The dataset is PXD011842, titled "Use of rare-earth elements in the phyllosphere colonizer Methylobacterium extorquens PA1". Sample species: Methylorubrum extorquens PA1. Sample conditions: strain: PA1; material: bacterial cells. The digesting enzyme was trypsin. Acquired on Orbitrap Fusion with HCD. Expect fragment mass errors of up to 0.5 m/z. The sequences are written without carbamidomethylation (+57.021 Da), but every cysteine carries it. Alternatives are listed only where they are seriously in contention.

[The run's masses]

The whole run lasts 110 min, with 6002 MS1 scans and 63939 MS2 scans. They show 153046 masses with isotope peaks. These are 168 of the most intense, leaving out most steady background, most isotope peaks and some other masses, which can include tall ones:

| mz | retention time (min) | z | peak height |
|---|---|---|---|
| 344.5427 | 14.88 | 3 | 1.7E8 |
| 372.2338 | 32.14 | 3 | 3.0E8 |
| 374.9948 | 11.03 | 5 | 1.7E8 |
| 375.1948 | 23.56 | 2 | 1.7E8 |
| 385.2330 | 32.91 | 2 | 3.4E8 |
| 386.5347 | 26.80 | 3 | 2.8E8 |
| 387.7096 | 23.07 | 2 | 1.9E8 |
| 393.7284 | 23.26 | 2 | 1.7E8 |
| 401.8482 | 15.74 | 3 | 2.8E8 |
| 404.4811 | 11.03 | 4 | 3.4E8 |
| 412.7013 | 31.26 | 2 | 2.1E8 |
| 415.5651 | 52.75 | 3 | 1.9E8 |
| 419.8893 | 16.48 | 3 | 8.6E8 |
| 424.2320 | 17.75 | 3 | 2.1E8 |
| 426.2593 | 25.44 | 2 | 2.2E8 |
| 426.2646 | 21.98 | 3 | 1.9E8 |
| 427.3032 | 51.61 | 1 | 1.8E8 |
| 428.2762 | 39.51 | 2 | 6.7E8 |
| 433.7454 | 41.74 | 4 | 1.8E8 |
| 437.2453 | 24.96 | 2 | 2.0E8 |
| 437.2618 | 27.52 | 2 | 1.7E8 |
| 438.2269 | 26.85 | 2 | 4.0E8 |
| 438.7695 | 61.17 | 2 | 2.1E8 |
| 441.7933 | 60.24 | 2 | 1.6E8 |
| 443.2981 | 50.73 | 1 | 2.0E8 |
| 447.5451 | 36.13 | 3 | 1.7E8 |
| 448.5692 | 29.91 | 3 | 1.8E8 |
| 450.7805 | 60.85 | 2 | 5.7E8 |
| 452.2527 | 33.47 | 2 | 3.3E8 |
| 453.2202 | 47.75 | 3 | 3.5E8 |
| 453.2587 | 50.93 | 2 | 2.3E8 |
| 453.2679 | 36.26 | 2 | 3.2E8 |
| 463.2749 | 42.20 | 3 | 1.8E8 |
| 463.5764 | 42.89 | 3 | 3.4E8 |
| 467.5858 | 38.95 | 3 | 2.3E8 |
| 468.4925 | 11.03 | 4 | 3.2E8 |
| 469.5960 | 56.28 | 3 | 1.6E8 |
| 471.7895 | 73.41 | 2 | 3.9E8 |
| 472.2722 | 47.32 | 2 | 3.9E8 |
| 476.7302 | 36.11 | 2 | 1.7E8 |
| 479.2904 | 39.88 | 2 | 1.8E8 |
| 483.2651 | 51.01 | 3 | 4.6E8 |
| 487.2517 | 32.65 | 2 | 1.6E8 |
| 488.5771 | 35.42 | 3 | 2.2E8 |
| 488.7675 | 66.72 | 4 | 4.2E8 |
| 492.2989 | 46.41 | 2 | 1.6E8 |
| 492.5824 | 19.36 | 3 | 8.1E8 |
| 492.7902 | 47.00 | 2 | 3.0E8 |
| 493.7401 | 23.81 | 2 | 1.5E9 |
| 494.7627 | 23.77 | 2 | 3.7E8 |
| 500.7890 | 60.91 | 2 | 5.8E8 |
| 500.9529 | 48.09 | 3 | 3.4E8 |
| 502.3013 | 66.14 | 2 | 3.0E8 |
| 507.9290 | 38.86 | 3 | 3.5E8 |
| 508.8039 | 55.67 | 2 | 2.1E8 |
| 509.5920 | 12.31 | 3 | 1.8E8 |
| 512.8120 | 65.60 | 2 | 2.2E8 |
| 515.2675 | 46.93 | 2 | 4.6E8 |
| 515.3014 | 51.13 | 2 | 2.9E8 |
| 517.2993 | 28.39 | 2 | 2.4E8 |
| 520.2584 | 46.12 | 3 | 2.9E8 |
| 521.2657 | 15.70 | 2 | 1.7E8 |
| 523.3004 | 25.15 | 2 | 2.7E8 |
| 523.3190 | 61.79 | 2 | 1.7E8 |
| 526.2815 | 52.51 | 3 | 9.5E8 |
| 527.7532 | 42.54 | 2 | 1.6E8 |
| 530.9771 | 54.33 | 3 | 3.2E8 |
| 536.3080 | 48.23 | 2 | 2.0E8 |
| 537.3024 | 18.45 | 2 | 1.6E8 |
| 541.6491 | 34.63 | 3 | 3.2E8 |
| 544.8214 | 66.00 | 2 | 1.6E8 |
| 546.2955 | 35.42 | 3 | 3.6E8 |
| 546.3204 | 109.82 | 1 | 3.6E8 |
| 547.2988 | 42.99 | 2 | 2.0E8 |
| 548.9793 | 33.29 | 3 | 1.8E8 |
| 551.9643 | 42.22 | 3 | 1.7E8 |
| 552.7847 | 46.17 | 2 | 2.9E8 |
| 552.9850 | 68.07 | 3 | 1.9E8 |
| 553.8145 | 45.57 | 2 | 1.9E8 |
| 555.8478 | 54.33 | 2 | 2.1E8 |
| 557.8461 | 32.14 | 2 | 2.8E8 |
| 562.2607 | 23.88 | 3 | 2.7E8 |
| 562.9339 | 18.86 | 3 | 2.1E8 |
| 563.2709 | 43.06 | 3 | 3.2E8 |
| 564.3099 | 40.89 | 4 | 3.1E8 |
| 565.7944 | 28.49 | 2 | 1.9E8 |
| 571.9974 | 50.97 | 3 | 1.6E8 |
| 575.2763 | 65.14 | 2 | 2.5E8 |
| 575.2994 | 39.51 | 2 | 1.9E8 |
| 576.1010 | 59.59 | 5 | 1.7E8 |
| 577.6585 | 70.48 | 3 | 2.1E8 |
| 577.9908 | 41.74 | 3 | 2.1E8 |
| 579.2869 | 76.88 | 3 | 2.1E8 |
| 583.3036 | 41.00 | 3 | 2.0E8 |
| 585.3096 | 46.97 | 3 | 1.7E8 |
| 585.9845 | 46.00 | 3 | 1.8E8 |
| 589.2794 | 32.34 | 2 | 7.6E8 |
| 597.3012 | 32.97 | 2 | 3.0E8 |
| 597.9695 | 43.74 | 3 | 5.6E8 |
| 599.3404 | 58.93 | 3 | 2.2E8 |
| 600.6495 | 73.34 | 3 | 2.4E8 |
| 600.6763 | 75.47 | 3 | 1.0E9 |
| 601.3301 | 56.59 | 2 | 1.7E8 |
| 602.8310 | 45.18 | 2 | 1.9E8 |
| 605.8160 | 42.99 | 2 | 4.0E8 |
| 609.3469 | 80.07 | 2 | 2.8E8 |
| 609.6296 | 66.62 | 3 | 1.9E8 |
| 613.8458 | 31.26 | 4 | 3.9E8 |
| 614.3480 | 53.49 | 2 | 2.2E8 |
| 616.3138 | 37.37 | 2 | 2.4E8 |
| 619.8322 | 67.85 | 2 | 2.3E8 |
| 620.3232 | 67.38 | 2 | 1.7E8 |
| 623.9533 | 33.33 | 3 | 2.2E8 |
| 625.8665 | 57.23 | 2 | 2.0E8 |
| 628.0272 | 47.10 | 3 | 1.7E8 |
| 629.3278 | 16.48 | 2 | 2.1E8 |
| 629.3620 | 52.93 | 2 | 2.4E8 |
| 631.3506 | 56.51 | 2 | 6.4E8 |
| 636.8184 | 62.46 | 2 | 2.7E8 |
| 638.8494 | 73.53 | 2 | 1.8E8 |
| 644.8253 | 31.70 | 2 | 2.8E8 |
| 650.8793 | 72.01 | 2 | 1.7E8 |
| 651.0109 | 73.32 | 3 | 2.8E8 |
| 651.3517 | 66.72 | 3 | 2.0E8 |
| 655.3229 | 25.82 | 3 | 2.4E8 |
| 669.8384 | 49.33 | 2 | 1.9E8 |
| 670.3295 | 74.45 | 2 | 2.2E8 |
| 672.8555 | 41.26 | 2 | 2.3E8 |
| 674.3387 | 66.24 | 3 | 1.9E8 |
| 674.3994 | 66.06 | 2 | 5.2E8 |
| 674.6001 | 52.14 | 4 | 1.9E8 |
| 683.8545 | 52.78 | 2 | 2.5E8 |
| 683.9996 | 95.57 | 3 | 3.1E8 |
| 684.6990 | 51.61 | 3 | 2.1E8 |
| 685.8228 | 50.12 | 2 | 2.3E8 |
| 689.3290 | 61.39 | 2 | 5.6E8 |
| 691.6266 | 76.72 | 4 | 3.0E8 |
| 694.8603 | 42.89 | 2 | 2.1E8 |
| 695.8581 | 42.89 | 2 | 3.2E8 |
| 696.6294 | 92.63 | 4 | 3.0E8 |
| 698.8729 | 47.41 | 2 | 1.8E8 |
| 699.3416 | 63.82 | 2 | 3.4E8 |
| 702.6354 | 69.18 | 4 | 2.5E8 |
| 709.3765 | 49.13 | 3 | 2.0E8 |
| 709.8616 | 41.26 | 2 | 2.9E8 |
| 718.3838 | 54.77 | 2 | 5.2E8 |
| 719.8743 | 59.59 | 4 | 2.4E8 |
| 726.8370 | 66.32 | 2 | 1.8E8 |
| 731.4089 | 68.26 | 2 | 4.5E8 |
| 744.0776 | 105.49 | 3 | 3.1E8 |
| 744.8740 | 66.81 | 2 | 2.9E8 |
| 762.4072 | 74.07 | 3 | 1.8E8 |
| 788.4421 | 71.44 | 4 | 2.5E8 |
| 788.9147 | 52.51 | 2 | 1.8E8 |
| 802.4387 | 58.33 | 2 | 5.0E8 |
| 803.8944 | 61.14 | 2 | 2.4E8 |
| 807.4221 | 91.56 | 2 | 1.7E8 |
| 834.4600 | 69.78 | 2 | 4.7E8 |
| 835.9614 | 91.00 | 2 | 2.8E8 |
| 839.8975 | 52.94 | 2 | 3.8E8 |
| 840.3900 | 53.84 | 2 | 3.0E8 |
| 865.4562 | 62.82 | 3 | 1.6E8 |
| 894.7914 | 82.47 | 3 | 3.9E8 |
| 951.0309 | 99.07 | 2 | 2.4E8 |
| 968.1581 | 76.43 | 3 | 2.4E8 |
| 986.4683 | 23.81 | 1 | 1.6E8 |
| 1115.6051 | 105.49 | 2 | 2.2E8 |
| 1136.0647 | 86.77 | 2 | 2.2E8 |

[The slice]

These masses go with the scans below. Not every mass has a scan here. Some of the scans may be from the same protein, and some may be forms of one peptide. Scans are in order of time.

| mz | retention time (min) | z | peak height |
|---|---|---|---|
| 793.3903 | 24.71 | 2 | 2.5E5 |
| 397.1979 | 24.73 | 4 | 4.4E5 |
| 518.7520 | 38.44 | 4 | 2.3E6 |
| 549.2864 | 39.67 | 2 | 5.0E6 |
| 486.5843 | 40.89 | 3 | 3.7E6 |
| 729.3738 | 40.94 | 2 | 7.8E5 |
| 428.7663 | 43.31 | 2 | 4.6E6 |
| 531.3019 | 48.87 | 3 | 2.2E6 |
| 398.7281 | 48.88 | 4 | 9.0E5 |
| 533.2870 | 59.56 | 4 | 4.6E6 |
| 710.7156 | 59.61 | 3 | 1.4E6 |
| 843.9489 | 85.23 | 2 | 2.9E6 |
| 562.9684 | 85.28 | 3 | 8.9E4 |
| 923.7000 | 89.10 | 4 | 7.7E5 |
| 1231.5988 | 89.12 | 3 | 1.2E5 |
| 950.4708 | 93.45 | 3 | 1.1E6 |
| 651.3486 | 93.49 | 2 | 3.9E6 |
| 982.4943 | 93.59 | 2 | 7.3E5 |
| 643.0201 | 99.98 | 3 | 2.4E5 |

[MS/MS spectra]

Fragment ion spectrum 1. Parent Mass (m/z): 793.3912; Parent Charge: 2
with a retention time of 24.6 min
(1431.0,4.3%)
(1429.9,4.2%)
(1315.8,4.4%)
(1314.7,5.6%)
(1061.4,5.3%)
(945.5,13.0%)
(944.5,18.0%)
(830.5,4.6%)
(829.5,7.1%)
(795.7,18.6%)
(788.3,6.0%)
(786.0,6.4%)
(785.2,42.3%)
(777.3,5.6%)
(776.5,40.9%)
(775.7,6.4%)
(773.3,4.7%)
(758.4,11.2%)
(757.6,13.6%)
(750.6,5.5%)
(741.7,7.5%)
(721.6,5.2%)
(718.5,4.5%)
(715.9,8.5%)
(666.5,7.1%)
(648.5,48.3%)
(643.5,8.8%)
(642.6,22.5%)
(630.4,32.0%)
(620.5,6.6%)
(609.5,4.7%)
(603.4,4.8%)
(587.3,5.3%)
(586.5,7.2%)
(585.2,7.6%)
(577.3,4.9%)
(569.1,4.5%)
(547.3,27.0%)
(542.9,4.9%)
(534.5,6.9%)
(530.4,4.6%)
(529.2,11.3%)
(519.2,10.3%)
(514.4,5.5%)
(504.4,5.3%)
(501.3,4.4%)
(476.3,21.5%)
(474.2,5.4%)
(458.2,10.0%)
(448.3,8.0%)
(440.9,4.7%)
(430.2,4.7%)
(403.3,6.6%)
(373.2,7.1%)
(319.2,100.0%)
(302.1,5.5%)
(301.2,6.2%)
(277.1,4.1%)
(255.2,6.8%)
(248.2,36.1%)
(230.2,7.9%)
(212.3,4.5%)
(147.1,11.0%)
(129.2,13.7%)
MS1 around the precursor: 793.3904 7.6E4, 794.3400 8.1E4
Candidate: RHYEQDDASVLPR
Posterior probability: 90%
Source protein: Dihydroxy-acid dehydratase (ilvD, B7KQH7, Methylorubrum extorquens)
Annotated peaks: a1 = 129.2, y2-NH3 = 255.2, b2-NH3 = 277.1, y6 = 642.6, y6 iso1 = 643.5, y7 = 757.6, b6 = 829.5, b6 iso1 = 830.5, b7 = 944.5, b7 iso1 = 945.5, b11 = 1314.7, b11 iso1 = 1315.8, y12 = 1429.9, y12 iso1 = 1431.0

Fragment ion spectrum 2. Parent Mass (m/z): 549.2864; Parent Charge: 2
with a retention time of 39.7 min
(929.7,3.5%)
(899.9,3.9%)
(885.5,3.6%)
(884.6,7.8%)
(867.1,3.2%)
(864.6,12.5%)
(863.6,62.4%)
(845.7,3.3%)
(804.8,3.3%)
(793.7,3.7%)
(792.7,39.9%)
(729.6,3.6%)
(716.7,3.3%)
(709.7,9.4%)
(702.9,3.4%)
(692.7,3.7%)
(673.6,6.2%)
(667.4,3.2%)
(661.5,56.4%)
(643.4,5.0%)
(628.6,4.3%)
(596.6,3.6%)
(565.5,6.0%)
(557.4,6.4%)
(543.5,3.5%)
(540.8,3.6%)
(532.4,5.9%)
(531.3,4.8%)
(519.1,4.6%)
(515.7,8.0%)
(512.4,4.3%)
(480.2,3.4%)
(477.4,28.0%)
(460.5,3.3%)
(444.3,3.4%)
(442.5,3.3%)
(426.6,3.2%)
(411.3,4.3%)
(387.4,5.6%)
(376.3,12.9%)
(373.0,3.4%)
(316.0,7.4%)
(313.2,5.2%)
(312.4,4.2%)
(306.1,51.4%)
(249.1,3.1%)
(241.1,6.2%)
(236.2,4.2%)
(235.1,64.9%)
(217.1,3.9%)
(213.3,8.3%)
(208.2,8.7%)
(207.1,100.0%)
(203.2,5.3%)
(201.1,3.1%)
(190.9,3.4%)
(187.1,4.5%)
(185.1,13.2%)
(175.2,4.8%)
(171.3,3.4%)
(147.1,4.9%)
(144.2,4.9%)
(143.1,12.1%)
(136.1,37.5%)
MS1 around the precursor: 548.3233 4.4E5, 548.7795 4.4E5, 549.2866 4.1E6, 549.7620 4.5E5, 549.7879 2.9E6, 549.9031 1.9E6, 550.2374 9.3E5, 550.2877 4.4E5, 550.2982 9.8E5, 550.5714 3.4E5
Candidate: AYAMLATSAAK
Posterior probability: 99%
Source protein: Dihydroxy-acid dehydratase (ilvD, B7KQH7, Methylorubrum extorquens)
Annotated peaks: imm(Y) = 136.1, y1 = 147.1, a2 = 207.1, b2-H2O = 217.1, b2 = 235.1, b3 = 306.1, y4 = 376.3, y5 = 477.4, y6-NH3 = 531.3, b5-H2O = 532.4, y7-H2O = 643.4, y7 = 661.5, y8 = 792.7, y8 iso1 = 793.7, y9 = 863.6, y9 iso1 = 864.6

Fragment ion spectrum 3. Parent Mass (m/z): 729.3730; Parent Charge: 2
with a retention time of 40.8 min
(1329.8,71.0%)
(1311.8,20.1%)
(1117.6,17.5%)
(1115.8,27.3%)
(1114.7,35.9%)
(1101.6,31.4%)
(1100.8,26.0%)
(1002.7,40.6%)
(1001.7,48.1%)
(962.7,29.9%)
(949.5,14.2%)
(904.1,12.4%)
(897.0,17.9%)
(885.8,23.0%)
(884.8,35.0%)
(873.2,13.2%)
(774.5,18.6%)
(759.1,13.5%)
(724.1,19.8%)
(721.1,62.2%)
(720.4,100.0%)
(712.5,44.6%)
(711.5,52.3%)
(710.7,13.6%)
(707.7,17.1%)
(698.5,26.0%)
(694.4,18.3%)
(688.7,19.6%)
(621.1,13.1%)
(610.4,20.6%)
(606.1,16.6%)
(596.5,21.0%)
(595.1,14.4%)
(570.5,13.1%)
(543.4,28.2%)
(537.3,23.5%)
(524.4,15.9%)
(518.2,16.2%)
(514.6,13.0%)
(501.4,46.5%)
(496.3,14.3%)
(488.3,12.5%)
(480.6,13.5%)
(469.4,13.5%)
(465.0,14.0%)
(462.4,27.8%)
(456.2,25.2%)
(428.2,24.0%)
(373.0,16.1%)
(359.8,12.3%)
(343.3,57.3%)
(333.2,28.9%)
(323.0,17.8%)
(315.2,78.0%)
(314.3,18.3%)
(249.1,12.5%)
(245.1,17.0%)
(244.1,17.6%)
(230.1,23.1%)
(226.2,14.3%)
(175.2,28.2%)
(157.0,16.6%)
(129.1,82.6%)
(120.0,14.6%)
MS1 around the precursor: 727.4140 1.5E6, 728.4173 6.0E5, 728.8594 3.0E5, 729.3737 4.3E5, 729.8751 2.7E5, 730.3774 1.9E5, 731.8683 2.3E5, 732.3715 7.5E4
Candidate: KTQSESVQTFFR
Posterior probability: 99%
Source protein: Dihydroxy-acid dehydratase (ilvD, B7KQH7, Methylorubrum extorquens)
Annotated peaks: imm(F) = 120.0, y1 = 175.2, b2 = 230.1, b4-NH3 = 428.2, y3 = 469.4, y4 = 570.5, y5 = 698.5, precursor-H2O++ = 720.4, y7 = 884.8, y7 iso1 = 885.8, y9 = 1100.8, y11-H2O = 1311.8, y11 = 1329.8

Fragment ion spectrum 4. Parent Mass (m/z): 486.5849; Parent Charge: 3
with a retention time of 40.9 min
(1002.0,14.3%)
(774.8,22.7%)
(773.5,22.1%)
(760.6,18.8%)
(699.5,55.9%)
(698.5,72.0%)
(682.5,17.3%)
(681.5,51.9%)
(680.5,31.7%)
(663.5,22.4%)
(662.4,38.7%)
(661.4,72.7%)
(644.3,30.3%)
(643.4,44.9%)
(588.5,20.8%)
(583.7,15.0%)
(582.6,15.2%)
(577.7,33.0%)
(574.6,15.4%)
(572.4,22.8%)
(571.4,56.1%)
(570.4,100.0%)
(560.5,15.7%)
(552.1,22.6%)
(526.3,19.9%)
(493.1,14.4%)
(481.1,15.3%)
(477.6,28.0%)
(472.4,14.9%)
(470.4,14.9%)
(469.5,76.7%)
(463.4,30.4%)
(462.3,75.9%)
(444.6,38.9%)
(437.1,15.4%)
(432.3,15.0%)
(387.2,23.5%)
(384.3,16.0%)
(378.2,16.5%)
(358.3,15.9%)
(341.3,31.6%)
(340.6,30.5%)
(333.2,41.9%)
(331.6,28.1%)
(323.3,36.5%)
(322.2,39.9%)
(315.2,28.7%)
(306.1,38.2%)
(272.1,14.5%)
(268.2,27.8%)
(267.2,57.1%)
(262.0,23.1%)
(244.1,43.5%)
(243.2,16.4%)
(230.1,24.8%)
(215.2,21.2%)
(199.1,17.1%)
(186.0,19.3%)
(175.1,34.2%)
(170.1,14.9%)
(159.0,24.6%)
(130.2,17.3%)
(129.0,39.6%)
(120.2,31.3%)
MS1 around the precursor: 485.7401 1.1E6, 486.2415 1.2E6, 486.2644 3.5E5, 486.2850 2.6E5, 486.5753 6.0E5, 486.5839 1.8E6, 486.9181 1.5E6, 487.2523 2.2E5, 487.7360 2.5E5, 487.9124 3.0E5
The same neutral mass as scan 3, in a different charge state and at about the same time. Shared peaks include scan 3's b2, y1, y3, y4 and y5.
Candidate: KTQSESVQTFFR
Posterior probability: 99%
Source protein: Dihydroxy-acid dehydratase (ilvD, B7KQH7, Methylorubrum extorquens)
Annotated peaks: imm(F) = 120.2, y1 = 175.1, b2 = 230.1, y2 = 322.2, b6++ = 331.6, b3 = 358.3, b8++ = 444.6, y3 = 469.5, y3 iso1 = 470.4, y4 = 570.4, b5 = 574.6, b6 = 661.4, b6 iso1 = 662.4, y5 = 698.5, b7 = 760.6

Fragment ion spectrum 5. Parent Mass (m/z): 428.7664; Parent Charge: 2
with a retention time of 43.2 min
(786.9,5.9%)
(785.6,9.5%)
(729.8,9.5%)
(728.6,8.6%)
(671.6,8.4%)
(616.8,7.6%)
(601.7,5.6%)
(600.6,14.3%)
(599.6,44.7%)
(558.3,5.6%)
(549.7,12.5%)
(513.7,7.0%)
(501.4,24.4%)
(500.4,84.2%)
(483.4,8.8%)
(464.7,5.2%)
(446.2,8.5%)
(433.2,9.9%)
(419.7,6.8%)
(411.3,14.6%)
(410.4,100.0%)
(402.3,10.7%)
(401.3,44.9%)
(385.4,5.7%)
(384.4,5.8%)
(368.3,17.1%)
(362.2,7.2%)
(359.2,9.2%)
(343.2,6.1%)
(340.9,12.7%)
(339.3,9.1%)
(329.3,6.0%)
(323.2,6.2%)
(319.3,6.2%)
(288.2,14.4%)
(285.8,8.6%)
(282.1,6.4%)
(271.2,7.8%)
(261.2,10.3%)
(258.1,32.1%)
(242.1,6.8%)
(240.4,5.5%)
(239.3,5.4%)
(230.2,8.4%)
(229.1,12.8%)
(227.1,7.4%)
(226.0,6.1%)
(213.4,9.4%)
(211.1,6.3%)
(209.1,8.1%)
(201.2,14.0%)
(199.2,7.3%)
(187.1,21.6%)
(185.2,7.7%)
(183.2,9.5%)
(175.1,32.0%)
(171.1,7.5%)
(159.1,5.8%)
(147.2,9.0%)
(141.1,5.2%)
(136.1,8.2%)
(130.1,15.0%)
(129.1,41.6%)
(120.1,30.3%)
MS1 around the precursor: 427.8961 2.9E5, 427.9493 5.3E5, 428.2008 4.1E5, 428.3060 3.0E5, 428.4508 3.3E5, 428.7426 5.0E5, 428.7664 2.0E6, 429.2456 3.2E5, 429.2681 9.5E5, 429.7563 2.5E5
Candidate: AGEVVLIR
Posterior probability: 99%
Source protein: Dihydroxy-acid dehydratase (ilvD, B7KQH7, Methylorubrum extorquens)
Annotated peaks: b2 = 129.1, y1 = 175.1, b3 = 258.1, y2-NH3 = 271.2, y2 = 288.2, a4 = 329.3, y3 = 401.3, y3 iso1 = 402.3, y4-NH3 = 483.4, y4 = 500.4, y4 iso1 = 501.4, y5 = 599.6, y5 iso1 = 600.6, y6 = 728.6, y7 = 785.6

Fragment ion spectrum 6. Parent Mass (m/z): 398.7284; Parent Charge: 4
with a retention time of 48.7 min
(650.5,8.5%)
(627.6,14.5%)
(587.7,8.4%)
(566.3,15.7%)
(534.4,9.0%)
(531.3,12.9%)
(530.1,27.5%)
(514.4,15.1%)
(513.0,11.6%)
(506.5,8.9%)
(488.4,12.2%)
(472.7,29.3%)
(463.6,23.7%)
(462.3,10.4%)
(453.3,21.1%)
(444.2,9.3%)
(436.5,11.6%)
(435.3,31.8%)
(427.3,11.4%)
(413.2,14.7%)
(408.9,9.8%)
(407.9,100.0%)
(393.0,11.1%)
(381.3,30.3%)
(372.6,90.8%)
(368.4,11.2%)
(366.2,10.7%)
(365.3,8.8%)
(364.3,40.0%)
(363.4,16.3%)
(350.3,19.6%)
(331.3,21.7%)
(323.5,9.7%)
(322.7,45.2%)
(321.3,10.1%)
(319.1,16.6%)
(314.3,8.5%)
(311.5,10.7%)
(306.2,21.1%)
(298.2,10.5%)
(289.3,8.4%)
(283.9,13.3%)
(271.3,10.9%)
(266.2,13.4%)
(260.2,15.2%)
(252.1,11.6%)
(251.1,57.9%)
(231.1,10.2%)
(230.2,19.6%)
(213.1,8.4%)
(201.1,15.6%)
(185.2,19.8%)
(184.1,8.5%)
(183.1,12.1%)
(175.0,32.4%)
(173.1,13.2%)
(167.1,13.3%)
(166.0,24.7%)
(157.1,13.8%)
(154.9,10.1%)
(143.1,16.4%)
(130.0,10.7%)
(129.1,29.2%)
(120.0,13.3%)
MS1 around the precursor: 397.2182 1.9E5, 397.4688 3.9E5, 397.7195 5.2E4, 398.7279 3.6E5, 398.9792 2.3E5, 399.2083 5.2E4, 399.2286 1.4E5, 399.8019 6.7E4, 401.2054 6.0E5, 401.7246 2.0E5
Candidate: IHLAVDEAVLAERR
Posterior probability: 99%
Source protein: Dihydroxy-acid dehydratase (ilvD, B7KQH7, Methylorubrum extorquens)
Annotated peaks: y1-H2O = 157.1, y1 = 175.0, b2 = 251.1, y5++ = 322.7, b3 = 364.3, b3 iso1 = 365.3, y7++ = 407.9, b4 = 435.3, b5 = 534.4

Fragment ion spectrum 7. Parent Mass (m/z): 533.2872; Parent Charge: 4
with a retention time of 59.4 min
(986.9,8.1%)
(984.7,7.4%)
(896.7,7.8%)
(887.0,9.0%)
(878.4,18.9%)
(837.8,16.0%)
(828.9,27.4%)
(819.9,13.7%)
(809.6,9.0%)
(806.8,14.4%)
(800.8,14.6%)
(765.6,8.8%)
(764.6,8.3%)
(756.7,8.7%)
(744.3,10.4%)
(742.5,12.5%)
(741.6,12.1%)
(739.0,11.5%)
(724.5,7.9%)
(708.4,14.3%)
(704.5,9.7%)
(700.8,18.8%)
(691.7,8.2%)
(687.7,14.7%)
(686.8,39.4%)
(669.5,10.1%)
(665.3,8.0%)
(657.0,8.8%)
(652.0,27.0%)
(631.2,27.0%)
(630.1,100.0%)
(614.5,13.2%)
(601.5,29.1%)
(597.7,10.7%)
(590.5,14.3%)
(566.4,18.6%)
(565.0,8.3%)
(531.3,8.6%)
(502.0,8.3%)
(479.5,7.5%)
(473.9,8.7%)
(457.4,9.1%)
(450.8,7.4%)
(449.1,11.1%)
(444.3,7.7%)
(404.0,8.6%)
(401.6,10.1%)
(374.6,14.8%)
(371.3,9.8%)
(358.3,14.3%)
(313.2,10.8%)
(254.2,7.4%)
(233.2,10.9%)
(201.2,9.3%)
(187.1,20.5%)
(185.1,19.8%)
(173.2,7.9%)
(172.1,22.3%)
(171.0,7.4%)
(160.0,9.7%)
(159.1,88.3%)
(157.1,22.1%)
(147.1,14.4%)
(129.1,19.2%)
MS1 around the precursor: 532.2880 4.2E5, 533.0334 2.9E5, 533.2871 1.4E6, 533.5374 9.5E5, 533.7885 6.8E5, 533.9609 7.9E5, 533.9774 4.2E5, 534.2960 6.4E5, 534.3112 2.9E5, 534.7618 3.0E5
Candidate: SVGNVGSGTLGAALDRWDVKK
Posterior probability: 99%
Source protein: Dihydroxy-acid dehydratase (ilvD, B7KQH7, Methylorubrum extorquens)
Annotated peaks: y1 = 147.1, imm(W) = 159.1, b4 = 358.3, y3 = 374.6, y10+++ = 401.6, b5 = 457.4, y7++ = 473.9, y10++ or b7 = 601.5, y11++ or y18+++ = 630.1, y12++ = 686.8, b9-H2O = 741.6, b9-NH3 = 742.5, y14++ = 765.6, y16++ = 837.8, y17++ = 887.0

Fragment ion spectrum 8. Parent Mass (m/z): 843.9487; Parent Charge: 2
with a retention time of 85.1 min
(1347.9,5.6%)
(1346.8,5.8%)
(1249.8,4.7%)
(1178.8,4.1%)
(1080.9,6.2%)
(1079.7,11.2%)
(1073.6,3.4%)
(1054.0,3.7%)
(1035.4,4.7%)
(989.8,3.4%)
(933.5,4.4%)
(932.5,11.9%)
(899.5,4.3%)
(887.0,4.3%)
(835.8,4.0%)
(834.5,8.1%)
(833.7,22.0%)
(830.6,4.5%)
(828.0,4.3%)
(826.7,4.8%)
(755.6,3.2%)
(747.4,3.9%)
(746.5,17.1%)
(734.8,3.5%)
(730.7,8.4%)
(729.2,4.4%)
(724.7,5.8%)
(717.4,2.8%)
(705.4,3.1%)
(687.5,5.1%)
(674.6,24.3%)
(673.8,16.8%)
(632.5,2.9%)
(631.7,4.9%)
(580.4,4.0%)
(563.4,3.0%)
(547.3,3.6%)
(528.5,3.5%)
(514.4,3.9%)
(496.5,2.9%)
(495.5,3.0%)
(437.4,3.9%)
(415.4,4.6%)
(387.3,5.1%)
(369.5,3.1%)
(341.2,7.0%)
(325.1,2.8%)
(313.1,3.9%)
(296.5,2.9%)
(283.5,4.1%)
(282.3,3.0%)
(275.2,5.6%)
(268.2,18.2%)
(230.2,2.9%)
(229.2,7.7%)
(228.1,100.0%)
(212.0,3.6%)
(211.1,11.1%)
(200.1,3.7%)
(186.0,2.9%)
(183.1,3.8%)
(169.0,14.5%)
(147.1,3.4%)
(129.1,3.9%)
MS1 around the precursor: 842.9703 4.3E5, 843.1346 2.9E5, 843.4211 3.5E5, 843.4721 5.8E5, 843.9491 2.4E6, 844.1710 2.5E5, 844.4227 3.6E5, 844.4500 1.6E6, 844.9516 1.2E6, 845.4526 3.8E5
Candidate: LNIPAVFVSGGPMEAGK
Posterior probability: 99%
Source protein: Dihydroxy-acid dehydratase (ilvD, B7KQH7, Methylorubrum extorquens)
Annotated peaks: y1 = 147.1, a2 = 200.1, b2-NH3 = 211.1, b2 = 228.1, y3 = 275.2, b3 = 341.2, y4-NH3 = 387.3, a6 = 580.4, y14++ = 673.8, y15++ = 730.7, y8 = 746.5, y8 iso1 = 747.4, b7 = 755.6, y9 = 833.7, y9 iso1 = 834.5, y10 = 932.5, y10 iso1 = 933.5, y11 = 1079.7, y11 iso1 = 1080.9, y12 = 1178.8, y13 = 1249.8, y14 = 1346.8, y14 iso1 = 1347.9

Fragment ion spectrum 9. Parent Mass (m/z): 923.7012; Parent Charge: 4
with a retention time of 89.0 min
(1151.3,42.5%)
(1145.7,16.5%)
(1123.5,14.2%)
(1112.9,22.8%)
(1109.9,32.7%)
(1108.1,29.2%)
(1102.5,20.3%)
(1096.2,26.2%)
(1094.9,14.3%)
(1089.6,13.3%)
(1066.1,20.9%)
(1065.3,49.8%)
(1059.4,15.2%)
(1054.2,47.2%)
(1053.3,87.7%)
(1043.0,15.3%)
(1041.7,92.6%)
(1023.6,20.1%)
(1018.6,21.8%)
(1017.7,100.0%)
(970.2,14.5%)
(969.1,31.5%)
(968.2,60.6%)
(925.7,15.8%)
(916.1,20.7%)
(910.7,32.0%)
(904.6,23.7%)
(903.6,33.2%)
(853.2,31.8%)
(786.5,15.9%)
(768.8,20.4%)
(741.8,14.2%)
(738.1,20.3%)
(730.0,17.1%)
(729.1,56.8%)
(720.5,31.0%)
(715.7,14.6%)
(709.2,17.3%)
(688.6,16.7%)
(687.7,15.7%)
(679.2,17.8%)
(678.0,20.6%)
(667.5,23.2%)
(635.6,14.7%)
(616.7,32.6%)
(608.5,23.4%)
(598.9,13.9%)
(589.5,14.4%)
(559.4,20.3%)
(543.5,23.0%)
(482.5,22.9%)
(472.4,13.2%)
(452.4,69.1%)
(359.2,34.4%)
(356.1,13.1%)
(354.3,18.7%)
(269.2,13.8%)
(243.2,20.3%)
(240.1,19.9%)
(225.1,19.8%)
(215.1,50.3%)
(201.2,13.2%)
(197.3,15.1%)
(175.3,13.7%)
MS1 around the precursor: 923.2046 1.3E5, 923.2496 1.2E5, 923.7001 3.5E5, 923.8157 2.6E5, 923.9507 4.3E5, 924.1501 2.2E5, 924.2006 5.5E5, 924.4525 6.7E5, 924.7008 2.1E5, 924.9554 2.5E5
Candidate: EIEQAGGVAKEFNTIAVDDGIAMGHDGMLYSLPSR
Posterior probability: 99%
Source protein: Dihydroxy-acid dehydratase (ilvD, B7KQH7, Methylorubrum extorquens)
Annotated peaks: y1 = 175.3, a2 = 215.1, b2-H2O = 225.1, b2 = 243.2, y3 = 359.2, y4 = 472.4, y5 = 559.4, b14++ = 738.1, y16++ = 853.2, y17++ = 910.7, y18++ = 968.2, y19++ = 1017.7, y9 = 1023.6, y20++ = 1053.3, y31+++ = 1065.3, y21++ = 1109.9

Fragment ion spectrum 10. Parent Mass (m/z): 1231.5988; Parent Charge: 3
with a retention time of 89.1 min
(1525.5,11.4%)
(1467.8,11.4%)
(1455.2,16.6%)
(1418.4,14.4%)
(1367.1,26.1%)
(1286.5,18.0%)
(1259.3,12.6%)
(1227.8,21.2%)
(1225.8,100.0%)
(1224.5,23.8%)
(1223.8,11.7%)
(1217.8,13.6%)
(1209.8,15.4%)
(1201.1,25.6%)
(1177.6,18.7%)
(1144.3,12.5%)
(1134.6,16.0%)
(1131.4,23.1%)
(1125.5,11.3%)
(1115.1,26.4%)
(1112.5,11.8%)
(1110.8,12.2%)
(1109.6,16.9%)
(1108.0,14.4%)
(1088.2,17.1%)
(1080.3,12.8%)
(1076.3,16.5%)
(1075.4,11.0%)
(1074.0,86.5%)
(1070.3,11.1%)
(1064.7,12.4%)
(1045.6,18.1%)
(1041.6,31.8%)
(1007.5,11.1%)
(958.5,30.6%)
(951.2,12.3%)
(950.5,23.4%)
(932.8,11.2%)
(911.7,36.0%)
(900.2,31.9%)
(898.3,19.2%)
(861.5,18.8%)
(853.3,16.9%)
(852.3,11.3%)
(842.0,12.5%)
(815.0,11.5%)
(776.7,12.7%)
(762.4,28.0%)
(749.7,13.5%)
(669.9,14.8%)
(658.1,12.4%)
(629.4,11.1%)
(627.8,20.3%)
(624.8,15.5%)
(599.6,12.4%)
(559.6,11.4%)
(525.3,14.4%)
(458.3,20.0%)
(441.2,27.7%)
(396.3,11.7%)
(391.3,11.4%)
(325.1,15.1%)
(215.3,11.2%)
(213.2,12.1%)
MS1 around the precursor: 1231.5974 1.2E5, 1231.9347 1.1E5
Candidate: none found

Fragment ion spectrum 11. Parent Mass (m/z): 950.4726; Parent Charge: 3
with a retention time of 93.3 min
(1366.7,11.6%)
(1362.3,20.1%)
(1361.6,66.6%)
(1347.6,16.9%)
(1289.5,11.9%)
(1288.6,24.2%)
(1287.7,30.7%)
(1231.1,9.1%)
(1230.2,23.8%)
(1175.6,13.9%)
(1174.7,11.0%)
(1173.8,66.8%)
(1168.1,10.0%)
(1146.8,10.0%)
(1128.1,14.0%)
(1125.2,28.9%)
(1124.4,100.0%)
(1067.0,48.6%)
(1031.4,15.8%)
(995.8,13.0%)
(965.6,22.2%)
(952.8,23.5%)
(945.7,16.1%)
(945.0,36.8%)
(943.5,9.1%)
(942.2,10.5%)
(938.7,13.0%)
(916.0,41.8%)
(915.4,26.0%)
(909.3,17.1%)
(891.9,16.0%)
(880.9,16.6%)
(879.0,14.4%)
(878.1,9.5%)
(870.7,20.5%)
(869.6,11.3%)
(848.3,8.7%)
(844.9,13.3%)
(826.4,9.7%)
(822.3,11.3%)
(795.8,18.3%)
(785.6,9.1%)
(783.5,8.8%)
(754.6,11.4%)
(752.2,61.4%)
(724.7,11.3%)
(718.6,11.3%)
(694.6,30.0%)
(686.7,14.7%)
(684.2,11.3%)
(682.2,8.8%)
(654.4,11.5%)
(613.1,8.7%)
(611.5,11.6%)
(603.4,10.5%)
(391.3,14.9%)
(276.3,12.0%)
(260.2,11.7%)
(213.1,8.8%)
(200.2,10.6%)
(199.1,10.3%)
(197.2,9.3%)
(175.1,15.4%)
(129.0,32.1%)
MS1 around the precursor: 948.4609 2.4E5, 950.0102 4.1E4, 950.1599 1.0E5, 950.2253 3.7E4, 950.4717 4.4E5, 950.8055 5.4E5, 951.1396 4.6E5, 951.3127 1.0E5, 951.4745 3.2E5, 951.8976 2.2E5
Candidate: KFDLVDAMVAAADDRVSDEDVAVIER
Posterior probability: 99%
Source protein: Dihydroxy-acid dehydratase (ilvD, B7KQH7, Methylorubrum extorquens)
Annotated peaks: y1 = 175.1, b2 = 276.3, b3 = 391.3, b5 = 603.4, y12++ = 694.6, b6 = 718.6, y13++ = 752.2, y7-H2O = 783.5, y15++ = 844.9, y16++ = 880.9, y17++ = 916.0, y18++ = 965.6, y19++ = 1031.4, y20++ = 1067.0, y21++ = 1124.4, y22++ = 1173.8, y23++ = 1230.2, y24++ = 1287.7, b13 = 1347.6, y25++ = 1361.6

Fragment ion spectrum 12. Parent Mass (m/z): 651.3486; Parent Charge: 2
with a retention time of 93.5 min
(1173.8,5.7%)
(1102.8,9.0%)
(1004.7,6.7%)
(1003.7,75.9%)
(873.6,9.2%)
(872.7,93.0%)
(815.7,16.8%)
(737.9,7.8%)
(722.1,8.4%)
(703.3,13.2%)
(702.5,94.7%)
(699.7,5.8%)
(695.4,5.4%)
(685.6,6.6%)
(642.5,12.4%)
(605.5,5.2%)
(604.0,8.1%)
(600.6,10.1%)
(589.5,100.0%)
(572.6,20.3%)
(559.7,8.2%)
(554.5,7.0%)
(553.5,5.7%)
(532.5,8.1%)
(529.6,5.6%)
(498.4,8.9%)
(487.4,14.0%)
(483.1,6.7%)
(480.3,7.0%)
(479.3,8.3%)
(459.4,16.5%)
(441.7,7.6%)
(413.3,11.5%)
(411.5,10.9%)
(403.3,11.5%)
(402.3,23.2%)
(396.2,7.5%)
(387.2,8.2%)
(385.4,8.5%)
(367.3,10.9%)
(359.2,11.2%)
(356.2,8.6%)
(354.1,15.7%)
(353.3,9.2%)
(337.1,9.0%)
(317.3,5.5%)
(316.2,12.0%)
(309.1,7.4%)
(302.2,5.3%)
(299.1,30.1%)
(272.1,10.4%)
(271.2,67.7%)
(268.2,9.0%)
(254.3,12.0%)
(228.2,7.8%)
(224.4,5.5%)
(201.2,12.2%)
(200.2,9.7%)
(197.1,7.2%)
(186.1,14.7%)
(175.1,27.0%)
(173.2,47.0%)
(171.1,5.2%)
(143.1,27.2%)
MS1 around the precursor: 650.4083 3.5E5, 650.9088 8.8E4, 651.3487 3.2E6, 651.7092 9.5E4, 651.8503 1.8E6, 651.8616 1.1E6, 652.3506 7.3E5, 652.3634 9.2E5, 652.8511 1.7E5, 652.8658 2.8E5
Candidate: AGGIMGILGELDR
Posterior probability: 99%
Source protein: Dihydroxy-acid dehydratase (ilvD, B7KQH7, Methylorubrum extorquens)
Annotated peaks: y1 = 175.1, b3 = 186.1, a4 = 271.2, b4 = 299.1, y3-H2O = 385.4, a5 = 402.3, a6 = 459.4, b6 = 487.4, y4 = 532.5, y5 = 589.5, b7 = 600.6, precursor-H2O++ = 642.5, b8-H2O = 695.4, y6 = 702.5, y6 iso1 = 703.3, y7 = 815.7, y8 = 872.7, y8 iso1 = 873.6, y9 = 1003.7, y9 iso1 = 1004.7, y11 = 1173.8

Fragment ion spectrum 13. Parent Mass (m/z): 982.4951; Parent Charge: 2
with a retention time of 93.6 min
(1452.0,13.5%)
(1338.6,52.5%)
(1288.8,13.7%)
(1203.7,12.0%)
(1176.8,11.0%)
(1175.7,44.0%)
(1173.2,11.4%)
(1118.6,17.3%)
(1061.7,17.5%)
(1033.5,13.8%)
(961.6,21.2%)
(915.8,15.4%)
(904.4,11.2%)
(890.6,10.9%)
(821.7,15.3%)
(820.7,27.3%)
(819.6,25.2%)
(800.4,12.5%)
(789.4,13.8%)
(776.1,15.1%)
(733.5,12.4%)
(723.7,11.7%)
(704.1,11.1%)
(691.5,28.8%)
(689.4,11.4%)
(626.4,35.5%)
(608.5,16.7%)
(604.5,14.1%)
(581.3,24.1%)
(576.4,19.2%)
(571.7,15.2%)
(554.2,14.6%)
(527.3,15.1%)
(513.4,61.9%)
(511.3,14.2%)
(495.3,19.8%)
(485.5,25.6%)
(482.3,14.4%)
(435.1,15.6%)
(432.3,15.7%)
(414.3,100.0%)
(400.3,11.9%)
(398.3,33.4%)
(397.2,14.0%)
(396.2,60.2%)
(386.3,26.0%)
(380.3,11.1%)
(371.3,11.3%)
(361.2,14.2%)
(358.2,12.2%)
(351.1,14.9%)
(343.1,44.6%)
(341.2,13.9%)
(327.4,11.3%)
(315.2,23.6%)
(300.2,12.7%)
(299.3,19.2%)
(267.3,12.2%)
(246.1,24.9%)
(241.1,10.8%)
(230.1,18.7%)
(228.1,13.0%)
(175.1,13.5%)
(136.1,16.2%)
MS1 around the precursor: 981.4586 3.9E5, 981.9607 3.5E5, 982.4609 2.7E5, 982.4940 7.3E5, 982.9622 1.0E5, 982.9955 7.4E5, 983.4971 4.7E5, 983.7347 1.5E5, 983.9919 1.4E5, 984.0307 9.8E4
Candidate: DGGLAVLYGNLAEDGCIVK
Posterior probability: 99%
Source protein: Dihydroxy-acid dehydratase (ilvD, B7KQH7, Methylorubrum extorquens)
Annotated peaks: imm(Y) = 136.1, b3 = 230.1, y2 = 246.1, a4 = 315.2, b4 = 343.1, a5 = 386.3, b5-H2O = 396.2, b5-H2O iso1 = 397.2, b5 = 414.3, b6-H2O = 495.3, b6 = 513.4, y5 = 576.4, b7-H2O = 608.5, b7 = 626.4, y6 = 691.5, y14++ = 776.1, b8 = 789.4, y10 = 1118.6, y11 = 1175.7, y11 iso1 = 1176.8, y12 = 1338.6

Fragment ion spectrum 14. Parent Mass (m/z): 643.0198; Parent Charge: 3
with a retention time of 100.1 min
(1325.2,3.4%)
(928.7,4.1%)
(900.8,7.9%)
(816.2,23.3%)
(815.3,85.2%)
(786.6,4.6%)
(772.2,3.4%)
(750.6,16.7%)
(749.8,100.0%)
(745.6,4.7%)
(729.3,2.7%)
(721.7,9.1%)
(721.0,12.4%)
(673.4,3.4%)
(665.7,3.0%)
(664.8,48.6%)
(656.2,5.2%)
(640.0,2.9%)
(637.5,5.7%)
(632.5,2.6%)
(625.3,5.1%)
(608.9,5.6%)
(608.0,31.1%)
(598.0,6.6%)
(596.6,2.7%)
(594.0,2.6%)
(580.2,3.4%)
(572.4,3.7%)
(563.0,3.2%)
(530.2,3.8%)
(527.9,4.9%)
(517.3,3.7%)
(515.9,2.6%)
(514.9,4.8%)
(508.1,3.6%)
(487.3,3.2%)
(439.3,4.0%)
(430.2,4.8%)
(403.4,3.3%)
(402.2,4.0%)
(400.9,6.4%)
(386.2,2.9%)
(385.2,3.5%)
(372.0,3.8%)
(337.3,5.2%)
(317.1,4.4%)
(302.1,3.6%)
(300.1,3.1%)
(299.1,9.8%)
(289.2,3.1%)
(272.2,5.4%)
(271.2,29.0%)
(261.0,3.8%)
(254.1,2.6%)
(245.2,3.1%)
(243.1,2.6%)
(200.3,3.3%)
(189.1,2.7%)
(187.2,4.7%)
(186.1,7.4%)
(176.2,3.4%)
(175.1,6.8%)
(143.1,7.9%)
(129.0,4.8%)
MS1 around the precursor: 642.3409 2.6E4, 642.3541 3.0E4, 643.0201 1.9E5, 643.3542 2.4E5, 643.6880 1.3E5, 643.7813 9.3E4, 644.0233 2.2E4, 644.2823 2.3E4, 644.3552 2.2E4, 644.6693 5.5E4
Compared with scan 12, the neutral mass is about 625.35 Da heavier. Recurring here: scan 12's b3, b4, b6 and y1.
Candidate: AGGIMGILGELDRAGLIDR
Posterior probability: 99%
Source protein: Dihydroxy-acid dehydratase (ilvD, B7KQH7, Methylorubrum extorquens)
Annotated peaks: b2 = 129.0, y1 = 175.1, b3 = 186.1, a4 = 271.2, b4 = 299.1, y3-H2O = 385.2, y7++ = 400.9, a5 = 402.2, b5 = 430.2, b6 = 487.3, y9++ = 514.9, y11++ = 608.0, y12++ = 664.8, y13++ = 721.0, y14++ = 749.8, y15++ = 815.3, y18++ = 928.7

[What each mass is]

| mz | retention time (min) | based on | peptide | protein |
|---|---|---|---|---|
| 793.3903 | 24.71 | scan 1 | RHYEQDDASVLPR | ilvD |
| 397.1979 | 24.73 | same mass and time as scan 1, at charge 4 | RHYEQDDASVLPR | ilvD |
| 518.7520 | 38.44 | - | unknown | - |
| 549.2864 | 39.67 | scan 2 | AYAMLATSAAK | ilvD |
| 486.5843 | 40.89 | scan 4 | KTQSESVQTFFR | ilvD |
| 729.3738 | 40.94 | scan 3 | KTQSESVQTFFR | ilvD |
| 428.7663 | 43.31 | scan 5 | AGEVVLIR | ilvD |
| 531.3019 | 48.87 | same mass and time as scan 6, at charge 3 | IHLAVDEAVLAERR | ilvD |
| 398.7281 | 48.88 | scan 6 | IHLAVDEAVLAERR | ilvD |
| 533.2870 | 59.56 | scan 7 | SVGNVGSGTLGAALDRWDVKK | ilvD |
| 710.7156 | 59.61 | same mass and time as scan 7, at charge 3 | SVGNVGSGTLGAALDRWDVKK | ilvD |
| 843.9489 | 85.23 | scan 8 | LNIPAVFVSGGPMEAGK | ilvD |
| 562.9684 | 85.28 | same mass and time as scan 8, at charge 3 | LNIPAVFVSGGPMEAGK | ilvD |
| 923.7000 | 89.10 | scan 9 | EIEQAGGVAKEFNTIAVDDGIAMGHDGMLYSLPSR | ilvD |
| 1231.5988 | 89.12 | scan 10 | unknown | - |
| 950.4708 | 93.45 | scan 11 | KFDLVDAMVAAADDRVSDEDVAVIER | ilvD |
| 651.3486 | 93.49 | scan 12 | AGGIMGILGELDR | ilvD |
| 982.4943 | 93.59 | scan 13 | DGGLAVLYGNLAEDGCIVK | ilvD |
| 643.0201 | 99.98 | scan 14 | AGGIMGILGELDRAGLIDR | ilvD |

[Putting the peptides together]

- Scans 1, 2, 3, 4, 5, 6, 7, 8, 9, 11, 12, 13 and 14: 12 peptides of Dihydroxy-acid dehydratase (ilvD, B7KQH7, Methylorubrum extorquens). These scans cover residues 63-97, 136-152, 161-186, 245-257, 329-379, 419-437, 472-479, 556-569 and 593-603 of its 611 residues.